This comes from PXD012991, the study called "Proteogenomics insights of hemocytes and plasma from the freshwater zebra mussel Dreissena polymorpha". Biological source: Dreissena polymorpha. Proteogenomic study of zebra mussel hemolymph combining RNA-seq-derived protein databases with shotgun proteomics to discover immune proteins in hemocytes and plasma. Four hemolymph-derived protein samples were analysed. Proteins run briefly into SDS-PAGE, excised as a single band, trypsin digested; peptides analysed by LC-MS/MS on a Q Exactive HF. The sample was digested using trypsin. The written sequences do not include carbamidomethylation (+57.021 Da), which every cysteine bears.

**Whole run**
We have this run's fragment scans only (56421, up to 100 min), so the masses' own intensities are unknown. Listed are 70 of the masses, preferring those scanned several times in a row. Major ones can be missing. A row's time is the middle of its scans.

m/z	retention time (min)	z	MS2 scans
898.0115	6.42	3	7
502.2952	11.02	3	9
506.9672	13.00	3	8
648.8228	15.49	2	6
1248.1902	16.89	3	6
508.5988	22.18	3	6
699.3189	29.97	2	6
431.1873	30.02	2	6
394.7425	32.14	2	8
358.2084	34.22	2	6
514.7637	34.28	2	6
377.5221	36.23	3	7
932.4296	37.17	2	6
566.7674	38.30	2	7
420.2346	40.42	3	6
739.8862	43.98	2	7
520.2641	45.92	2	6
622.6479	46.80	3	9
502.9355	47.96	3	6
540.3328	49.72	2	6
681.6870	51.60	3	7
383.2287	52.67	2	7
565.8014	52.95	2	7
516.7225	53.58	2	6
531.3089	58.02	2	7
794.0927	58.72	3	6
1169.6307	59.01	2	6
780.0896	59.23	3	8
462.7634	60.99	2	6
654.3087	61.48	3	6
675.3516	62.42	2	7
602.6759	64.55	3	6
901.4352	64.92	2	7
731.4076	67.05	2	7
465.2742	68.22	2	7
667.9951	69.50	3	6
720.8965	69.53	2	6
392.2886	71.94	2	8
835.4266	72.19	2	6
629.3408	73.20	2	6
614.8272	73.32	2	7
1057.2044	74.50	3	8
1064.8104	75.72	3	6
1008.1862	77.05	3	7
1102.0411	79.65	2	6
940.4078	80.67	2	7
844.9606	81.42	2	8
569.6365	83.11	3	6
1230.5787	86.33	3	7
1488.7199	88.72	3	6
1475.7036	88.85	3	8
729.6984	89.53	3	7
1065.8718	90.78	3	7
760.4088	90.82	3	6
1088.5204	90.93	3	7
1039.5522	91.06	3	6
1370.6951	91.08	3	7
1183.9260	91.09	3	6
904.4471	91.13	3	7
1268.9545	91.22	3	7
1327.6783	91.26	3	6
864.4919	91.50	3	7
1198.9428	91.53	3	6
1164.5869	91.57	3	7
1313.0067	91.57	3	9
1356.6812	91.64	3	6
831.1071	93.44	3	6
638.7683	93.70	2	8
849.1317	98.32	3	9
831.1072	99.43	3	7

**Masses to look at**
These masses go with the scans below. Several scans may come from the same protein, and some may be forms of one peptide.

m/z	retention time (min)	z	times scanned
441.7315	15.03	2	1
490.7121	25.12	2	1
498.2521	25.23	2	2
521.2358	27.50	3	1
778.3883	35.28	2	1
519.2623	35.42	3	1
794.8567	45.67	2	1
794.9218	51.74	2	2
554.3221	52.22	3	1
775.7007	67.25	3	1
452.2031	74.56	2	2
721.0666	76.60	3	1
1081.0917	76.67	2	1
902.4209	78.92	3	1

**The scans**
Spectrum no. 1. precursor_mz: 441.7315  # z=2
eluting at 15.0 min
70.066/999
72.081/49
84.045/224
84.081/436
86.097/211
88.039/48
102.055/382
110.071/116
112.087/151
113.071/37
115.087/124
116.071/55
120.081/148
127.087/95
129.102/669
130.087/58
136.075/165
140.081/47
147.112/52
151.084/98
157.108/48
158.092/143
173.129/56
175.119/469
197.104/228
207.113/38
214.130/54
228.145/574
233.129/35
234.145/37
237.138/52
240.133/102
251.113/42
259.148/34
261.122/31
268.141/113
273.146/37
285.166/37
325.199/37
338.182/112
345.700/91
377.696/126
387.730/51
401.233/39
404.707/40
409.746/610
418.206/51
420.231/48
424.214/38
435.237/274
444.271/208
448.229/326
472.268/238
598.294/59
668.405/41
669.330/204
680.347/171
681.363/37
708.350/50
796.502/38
Candidate peptides:
1. GRAYPYR (prob. 0.99)
Interpreted peaks:
mz,ion
175.119,y1
338.182,y2
435.237,y3
598.294,y4
669.330,y5
214.130,b2
285.166,b3
448.229,b4
273.146,b5++
708.350,b6
157.108,y1-H2O
158.092,y1-NH3
418.206,y3-NH3
404.707,y6-NH3++
197.104,b2-NH3
268.141,b3-NH3
680.347,a6
70.066,immonium P
112.087,immonium R-NH3
136.075,immonium Y

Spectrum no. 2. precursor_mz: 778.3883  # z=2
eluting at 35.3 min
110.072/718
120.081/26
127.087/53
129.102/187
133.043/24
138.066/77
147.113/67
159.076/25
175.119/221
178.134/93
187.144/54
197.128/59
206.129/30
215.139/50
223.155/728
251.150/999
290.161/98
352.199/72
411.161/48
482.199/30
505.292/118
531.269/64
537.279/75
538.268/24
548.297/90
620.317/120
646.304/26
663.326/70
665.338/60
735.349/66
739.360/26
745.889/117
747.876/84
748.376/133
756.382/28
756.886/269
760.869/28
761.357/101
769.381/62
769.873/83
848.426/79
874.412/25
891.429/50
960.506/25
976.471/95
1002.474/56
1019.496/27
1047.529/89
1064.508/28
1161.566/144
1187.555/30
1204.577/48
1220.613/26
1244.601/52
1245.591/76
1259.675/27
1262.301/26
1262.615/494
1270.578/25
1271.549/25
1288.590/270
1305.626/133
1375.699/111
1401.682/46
Candidate peptides:
1. HLTNAQIDDAMK[+43.0058]R (prob. 0.65)
Interpreted peaks:
mz,ion
175.119,y1
548.297,y4
663.326,y5
891.429,y7
1019.496,y8
1204.577,y10
1305.626,y11
251.150,b2
352.199,b3
537.279,b5
665.338,b6
531.269,y4-NH3
646.304,y5-NH3
874.412,y7-NH3
1002.474,y8-NH3
1187.555,y10-NH3
1288.590,y11-NH3
1401.682,y12-NH3
223.155,a2
769.381,precursor-H2O++
769.873,precursor-NH3++
187.144,int. LT-CO
197.128,int. LT-H2O
215.139,int. LT
110.072,immonium H

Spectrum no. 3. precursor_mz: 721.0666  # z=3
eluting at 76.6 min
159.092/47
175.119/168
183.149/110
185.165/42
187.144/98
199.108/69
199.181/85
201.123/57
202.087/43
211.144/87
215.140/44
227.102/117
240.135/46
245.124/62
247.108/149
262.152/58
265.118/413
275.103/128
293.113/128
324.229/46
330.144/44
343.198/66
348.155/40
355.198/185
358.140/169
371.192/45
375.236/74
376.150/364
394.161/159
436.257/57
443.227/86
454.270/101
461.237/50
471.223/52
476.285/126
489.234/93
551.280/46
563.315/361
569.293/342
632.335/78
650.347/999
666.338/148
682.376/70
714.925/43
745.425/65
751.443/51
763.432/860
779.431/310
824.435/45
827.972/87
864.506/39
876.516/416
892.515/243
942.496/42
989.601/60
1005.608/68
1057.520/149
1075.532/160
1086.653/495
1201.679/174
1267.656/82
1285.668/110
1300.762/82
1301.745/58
Candidate peptides:
1. EYTLPEKVDPLLLSSTLSR (prob. 0.99)
Interpreted peaks:
mz,ion
175.119,y1
262.152,y2
375.236,y3
476.285,y4
563.315,y5
650.347,y6
763.432,y7
876.516,y8
989.601,y9
1086.653,y10
1201.679,y11
714.925,y13++
827.972,y15++
293.113,b2
394.161,b3
1075.532,b9
1285.668,b11
245.124,y2-NH3
632.335,y6-H2O
745.425,y7-H2O
275.103,b2-H2O
376.150,b3-H2O
489.234,b4-H2O
942.496,b8-H2O
1057.520,b9-H2O
1267.656,b11-H2O
265.118,a2
183.149,int. LP-CO
187.144,int. TL-CO
199.108,int. PE-CO
201.123,int. LS
211.144,int. LP
215.140,int. TL
227.102,int. PE
324.229,int. PLL
343.198,int. KVD
355.198,int. PEK
454.270,int. PEKV
569.293,int. PEKVD

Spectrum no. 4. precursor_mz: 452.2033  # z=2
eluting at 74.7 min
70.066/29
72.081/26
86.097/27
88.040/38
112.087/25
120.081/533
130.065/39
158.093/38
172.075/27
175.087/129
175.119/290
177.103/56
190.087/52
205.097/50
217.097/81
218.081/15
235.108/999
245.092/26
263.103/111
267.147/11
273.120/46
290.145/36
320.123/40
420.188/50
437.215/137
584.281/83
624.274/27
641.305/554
Candidate peptides:
1. DFGFFDR (prob. 0.99)
Interpreted peaks:
mz,ion
175.119,y1
290.145,y2
437.215,y3
584.281,y4
641.305,y5
263.103,b2
320.123,b3
158.093,y1-NH3
273.120,y2-NH3
420.188,y3-NH3
624.274,y5-NH3
245.092,b2-H2O
88.040,a1
235.108,a2
177.103,int. FG-CO
205.097,int. FG
112.087,immonium R-NH3
120.081,immonium F

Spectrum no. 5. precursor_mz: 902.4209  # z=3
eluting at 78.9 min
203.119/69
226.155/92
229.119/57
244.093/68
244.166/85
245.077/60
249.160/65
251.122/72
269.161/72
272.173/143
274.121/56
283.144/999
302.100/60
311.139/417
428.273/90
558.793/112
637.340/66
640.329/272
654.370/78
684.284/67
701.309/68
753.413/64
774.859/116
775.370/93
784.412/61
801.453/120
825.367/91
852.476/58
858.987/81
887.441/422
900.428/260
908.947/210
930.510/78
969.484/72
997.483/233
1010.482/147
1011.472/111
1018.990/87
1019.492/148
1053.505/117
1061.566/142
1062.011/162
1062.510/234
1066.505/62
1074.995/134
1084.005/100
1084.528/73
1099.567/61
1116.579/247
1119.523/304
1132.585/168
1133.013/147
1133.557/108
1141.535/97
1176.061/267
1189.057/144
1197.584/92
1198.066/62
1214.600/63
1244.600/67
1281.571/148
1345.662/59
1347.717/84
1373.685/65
Candidate peptides:
1. FYLDE[+43.9898]GYPKWMDVSEFPERPR (prob. 0.50)
Interpreted peaks:
mz,ion
272.173,y2
428.273,y3
654.370,y5
1116.579,y9
558.793,y9++
887.441,y14++
997.483,y16++
1084.005,y17++
1198.066,y19++
311.139,b2
637.340,y5-NH3
784.412,y6-NH3
1074.995,y17-H2O++
1189.057,y19-H2O++
283.144,a2
226.155,int. PK
229.119,int. LD

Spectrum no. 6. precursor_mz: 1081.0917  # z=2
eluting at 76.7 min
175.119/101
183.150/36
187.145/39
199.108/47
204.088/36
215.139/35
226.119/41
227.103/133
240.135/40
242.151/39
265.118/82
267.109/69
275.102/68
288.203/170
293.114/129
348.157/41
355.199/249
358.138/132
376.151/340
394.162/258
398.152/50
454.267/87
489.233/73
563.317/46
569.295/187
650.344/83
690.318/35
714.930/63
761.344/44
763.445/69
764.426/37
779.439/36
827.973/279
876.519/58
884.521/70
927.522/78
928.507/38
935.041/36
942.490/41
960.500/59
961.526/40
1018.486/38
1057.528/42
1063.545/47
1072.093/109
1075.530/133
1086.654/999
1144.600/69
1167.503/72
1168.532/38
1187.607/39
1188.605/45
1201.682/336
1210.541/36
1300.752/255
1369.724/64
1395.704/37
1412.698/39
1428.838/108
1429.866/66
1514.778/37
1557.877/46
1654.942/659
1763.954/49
The same neutral mass as scan 3, at another charge and at about the same time. Recurring here: that scan's y1, y5, y6, y8, y10, y11, y13++ and y15++.
Candidate peptides:
1. EYTLPEKVDPLLLSSTLSR (prob. 0.99)
Interpreted peaks:
mz,ion
175.119,y1
563.317,y5
650.344,y6
876.519,y8
1086.654,y10
1201.682,y11
1300.752,y12
1428.838,y13
714.930,y13++
1557.877,y14
779.439,y14++
1654.942,y15
827.973,y15++
884.521,y16++
935.041,y17++
293.114,b2
394.162,b3
960.500,b8
1075.530,b9
275.102,b2-H2O
376.151,b3-H2O
489.233,b4-H2O
942.490,b8-H2O
1057.528,b9-H2O
265.118,a2
1072.093,precursor-H2O++
187.145,int. TL-CO
199.108,int. PE-CO
215.139,int. TL
227.103,int. PE
355.199,int. PEK
454.267,int. PEKV
569.295,int. PEKVD

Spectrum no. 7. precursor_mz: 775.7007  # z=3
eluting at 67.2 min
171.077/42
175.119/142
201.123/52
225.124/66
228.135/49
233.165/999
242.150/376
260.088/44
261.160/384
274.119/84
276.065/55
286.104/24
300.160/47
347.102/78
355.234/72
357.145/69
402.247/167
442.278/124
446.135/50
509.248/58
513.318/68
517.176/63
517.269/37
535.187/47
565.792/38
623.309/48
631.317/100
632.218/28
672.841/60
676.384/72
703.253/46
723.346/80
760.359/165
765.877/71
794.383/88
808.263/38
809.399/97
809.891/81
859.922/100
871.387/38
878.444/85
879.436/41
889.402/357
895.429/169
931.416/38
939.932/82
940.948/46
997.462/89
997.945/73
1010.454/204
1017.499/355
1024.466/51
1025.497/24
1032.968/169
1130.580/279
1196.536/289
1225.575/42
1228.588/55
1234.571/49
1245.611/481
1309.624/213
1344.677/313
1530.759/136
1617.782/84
Candidate peptides:
1. FLADCTSWVDIKEENDLNR (prob. 0.99)
Interpreted peaks:
mz,ion
175.119,y1
402.247,y3
517.269,y4
631.317,y5
760.359,y6
889.402,y7
1017.499,y8
509.248,y8++
1130.580,y9
565.792,y9++
1245.611,y10
623.309,y10++
1344.677,y11
672.841,y11++
1530.759,y12
765.877,y12++
1617.782,y13
809.399,y13++
859.922,y14++
939.932,y15++
1032.968,y17++
261.160,b2
871.387,y7-H2O
1228.588,y10-NH3
931.416,y15-NH3++
1024.466,y17-NH3++
1010.454,b17-NH3++
233.165,a2
228.135,int. LN
274.119,int. SW
276.065,int. DC
347.102,int. ADC
Likely co-fragmented peptide: LQIWDTAGQESFR, charge 2, m/z 775.89; its peaks: b2 242.150, b3 355.234, y6 723.346, y7 794.383, y8 895.429, y10 1196.536, y11 1309.624

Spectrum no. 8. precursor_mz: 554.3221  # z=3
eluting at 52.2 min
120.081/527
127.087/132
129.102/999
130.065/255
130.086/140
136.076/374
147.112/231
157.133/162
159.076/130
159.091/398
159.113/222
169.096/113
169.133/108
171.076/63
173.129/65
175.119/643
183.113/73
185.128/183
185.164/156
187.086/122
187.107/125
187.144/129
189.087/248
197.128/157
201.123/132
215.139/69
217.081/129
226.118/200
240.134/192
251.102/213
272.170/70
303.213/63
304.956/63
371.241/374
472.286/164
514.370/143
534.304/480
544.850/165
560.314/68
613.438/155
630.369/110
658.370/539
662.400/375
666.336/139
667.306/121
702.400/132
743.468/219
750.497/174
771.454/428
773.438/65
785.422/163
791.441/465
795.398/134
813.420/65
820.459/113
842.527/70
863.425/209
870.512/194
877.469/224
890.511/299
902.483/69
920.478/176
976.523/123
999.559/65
Candidate peptides:
1. RTLTWLVEKYPVR (prob. 0.99)
Interpreted peaks:
mz,ion
175.119,y1
534.304,y4
662.400,y5
791.441,y6
890.511,y7
702.400,y11++
371.241,b3
472.286,b4
658.370,b5
771.454,b6
870.512,b7
999.559,b8
773.438,y6-H2O
630.369,a5
842.527,a7
136.076,immonium Y
159.091,immonium W

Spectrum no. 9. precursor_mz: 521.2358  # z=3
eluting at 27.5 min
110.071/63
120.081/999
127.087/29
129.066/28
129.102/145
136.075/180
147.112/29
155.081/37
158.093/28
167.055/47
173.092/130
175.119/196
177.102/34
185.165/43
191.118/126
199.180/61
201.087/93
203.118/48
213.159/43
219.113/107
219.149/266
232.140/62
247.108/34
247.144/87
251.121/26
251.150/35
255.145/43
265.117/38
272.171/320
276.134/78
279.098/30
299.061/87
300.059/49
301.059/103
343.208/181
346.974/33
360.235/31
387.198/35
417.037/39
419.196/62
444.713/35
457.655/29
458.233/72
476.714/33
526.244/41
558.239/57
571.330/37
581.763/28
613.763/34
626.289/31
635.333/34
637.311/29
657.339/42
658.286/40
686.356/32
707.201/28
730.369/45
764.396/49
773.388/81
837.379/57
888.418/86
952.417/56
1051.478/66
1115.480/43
Candidate peptides:
1. VFAEYDSDQM[+15.9949]KGR (prob. 0.99)
Interpreted peaks:
mz,ion
175.119,y1
232.140,y2
360.235,y3
635.333,y5
837.379,y7
419.196,y7++
952.417,y8
476.714,y8++
1115.480,y9
558.239,y9++
658.286,y11++
247.144,b2
158.093,y1-NH3
343.208,y3-NH3
571.330,y5-CH4SO
686.356,y6-CH4SO
773.388,y7-CH4SO
387.198,y7-CH4SO++
888.418,y8-CH4SO
444.713,y8-CH4SO++
1051.478,y9-CH4SO
526.244,y9-CH4SO++
613.763,y10-H2O++
219.149,a2
173.092,int. AE-CO
191.118,int. FA-CO
201.087,int. AE
219.113,int. FA
279.098,int. YD
120.081,immonium F
136.075,immonium Y

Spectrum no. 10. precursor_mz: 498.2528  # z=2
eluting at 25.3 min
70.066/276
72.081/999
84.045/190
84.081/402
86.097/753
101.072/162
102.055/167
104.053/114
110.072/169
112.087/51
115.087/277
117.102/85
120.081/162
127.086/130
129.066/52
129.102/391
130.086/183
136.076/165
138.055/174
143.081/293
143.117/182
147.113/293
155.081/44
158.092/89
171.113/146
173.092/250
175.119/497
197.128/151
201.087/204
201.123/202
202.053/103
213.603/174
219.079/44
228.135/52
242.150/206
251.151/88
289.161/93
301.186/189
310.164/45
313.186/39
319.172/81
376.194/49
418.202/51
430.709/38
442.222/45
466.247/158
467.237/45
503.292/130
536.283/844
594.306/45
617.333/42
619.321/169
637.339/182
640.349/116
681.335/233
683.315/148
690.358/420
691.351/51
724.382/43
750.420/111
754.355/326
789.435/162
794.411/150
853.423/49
Candidate peptides:
1. AAVAM[+15.9949]PYTR (prob. 0.99)
Interpreted peaks:
mz,ion
175.119,y1
536.283,y4
683.315,y5
754.355,y6
853.423,y7
143.081,b2
242.150,b3
313.186,b4
158.092,y1-NH3
619.321,y5-CH4SO
690.358,y6-CH4SO
115.087,a2
70.066,immonium P
72.081,immonium V
104.053,immonium M
112.087,immonium R-NH3
136.076,immonium Y

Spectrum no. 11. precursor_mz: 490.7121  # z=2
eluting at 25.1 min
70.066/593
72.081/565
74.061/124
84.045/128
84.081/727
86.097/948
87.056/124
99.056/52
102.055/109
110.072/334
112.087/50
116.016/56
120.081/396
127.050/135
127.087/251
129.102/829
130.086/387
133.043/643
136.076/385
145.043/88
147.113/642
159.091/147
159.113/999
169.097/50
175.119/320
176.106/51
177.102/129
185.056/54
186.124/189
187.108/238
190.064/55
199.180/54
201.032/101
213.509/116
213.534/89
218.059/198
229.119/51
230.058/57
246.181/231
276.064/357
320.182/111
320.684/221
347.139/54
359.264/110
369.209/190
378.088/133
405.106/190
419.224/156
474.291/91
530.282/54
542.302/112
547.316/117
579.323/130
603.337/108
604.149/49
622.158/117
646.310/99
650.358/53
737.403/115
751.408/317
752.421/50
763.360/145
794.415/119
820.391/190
Candidate peptides:
1. CGCEDIVK (prob. 0.99)
Interpreted peaks:
mz,ion
147.113,y1
246.181,y2
359.264,y3
474.291,y4
603.337,y5
763.360,y6
820.391,y7
218.059,b2
378.088,b3
622.158,b5
129.102,y1-H2O
130.086,y1-NH3
604.149,b5-H2O
133.043,a1
190.064,a2
405.106,int. CED
72.081,immonium V
84.045,immonium E-H2O
84.081,immonium K-NH3
86.097,immonium L/I
102.055,immonium E

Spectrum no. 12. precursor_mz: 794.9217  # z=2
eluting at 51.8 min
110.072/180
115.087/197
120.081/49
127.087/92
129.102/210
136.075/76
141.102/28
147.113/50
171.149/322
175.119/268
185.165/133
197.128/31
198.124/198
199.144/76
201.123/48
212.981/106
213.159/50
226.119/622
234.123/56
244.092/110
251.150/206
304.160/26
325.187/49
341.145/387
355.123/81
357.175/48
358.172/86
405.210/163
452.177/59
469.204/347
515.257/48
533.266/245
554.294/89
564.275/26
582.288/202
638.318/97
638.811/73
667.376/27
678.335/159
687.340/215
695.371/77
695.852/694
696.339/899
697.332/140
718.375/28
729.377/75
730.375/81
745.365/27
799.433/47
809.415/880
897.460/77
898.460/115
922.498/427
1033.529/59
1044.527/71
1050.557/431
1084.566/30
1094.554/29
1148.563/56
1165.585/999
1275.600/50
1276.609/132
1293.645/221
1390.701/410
Candidate peptides:
1. VVPQDQILYQTER (prob. 0.99)
Interpreted peaks:
mz,ion
175.119,y1
304.160,y2
405.210,y3
533.266,y4
809.415,y6
922.498,y7
1050.557,y8
1165.585,y9
1293.645,y10
1390.701,y11
695.852,y11++
199.144,b2
515.257,y4-H2O
1033.529,y8-NH3
1148.563,y9-NH3
1276.609,y10-NH3
638.318,y10-H2O++
638.811,y10-NH3++
687.340,y11-NH3++
171.149,a2
197.128,int. VP
198.124,int. PQ-CO
226.119,int. PQ
244.092,int. QD
325.187,int. VPQ
341.145,int. PQD
357.175,int. DQI
469.204,int. PQDQ
582.288,int. PQDQI
695.371,int. PQDQIL
136.075,immonium Y

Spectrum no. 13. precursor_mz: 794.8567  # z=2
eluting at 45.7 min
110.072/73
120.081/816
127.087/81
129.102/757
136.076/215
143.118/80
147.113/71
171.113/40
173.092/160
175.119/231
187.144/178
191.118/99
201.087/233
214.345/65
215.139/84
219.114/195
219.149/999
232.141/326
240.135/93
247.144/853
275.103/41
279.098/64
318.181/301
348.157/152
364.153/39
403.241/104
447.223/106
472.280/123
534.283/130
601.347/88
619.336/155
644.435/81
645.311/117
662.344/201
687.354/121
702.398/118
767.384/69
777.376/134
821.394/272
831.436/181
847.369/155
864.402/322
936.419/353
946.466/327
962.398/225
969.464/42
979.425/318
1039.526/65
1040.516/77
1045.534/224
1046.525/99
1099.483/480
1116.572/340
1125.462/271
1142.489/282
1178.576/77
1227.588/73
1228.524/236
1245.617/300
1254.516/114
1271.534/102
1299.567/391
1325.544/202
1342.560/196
Compared with scan 9, the neutral mass is about 27.01 Da heavier. Shared peaks include that scan's b2, y1 and y2. Shifted by that mass: that scan's y5 to 662.344, y7 to 864.402, y8 to 979.425, y9 to 1142.489.
Candidate peptides:
1. VFAEYDSDQMK[+43.0058]GR (prob. 0.90)
Interpreted peaks:
mz,ion
175.119,y1
232.141,y2
403.241,y3
534.283,y4
662.344,y5
864.402,y7
979.425,y8
1142.489,y9
1271.534,y10
1342.560,y11
247.144,b2
318.181,b3
447.223,b4
645.311,y5-NH3
847.369,y7-NH3
962.398,y8-NH3
1125.462,y9-NH3
1254.516,y10-NH3
1325.544,y11-NH3
219.149,a2
173.092,int. AE-CO
191.118,int. FA-CO
201.087,int. AE
219.114,int. FA
279.098,int. YD
348.157,int. FAE
364.153,int. AEY
120.081,immonium F
136.076,immonium Y

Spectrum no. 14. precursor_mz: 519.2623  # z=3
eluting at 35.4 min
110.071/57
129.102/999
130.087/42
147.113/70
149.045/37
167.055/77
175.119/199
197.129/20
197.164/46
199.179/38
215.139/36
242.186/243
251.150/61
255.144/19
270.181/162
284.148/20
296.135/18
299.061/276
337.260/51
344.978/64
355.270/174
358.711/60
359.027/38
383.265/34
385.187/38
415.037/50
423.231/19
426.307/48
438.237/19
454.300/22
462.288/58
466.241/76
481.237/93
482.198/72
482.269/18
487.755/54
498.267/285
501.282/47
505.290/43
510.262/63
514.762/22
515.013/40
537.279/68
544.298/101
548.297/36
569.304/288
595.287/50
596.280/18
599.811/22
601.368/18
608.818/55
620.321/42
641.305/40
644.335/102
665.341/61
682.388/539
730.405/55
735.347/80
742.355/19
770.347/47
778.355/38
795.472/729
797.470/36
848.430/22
Candidate peptides: none found

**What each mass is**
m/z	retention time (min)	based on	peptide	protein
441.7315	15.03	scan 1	GRAYPYR	Peptidase metallopeptidase domain-containing protein (A0A9D4CDF6)
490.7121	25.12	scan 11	CGCEDIVK	Peptidase metallopeptidase domain-containing protein (A0A9D4CDF6)
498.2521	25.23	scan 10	AAVAM[+15.9949]PYTR	Peptidase metallopeptidase domain-containing protein (A0A9D4CDF6)
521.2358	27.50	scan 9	VFAEYDSDQM[+15.9949]KGR	Uncharacterized protein (A0A9D4J1D9)
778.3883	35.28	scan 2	HLTNAQIDDAMK[+43.0058]R (uncertain)	Peptidase metallopeptidase domain-containing protein (A0A9D4CDF6), if the peptide is right
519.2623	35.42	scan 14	unknown	-
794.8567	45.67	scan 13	VFAEYDSDQMK[+43.0058]GR	Uncharacterized protein (A0A9D4J1D9)
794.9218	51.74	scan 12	VVPQDQILYQTER	Malectin domain-containing protein (A0A9D4N2H7)
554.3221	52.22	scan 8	RTLTWLVEKYPVR	Peptidase metallopeptidase domain-containing protein (A0A9D4CDF6)
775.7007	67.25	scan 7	FLADCTSWVDIKEENDLNR	Uncharacterized protein (A0A9D4J1D9)
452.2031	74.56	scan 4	DFGFFDR	SHSP domain-containing protein (A0A9D4S2L9)
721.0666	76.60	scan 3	EYTLPEKVDPLLLSSTLSR	SHSP domain-containing protein (A0A9D4S2L9)
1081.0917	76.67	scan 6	EYTLPEKVDPLLLSSTLSR	SHSP domain-containing protein (A0A9D4S2L9)
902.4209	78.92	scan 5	FYLDE[+43.9898]GYPKWMDVSEFPERPR (uncertain)	Peptidase metallopeptidase domain-containing protein (A0A9D4CDF6), if the peptide is right

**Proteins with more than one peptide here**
- Scans 1, 8, 10 and 11: 4 peptides of Peptidase metallopeptidase domain-containing protein (DPMN_064345, A0A9D4CDF6). These scans cover residues 94-101, 130-142, 371-377 and 430-438 of its 533 residues. Scans 2 and 5 may belong here too.
- Scans 3, 4 and 6: 2 peptides of SHSP domain-containing protein (DPMN_013538, A0A9D4S2L9). These scans cover residues 12-18 and 128-146 of its 176 residues.
- Scans 7, 9 and 13: 2 peptides of Uncharacterized protein (DPMN_145644, A0A9D4J1D9). These scans cover residues 426-444 and 452-464 of its 667 residues.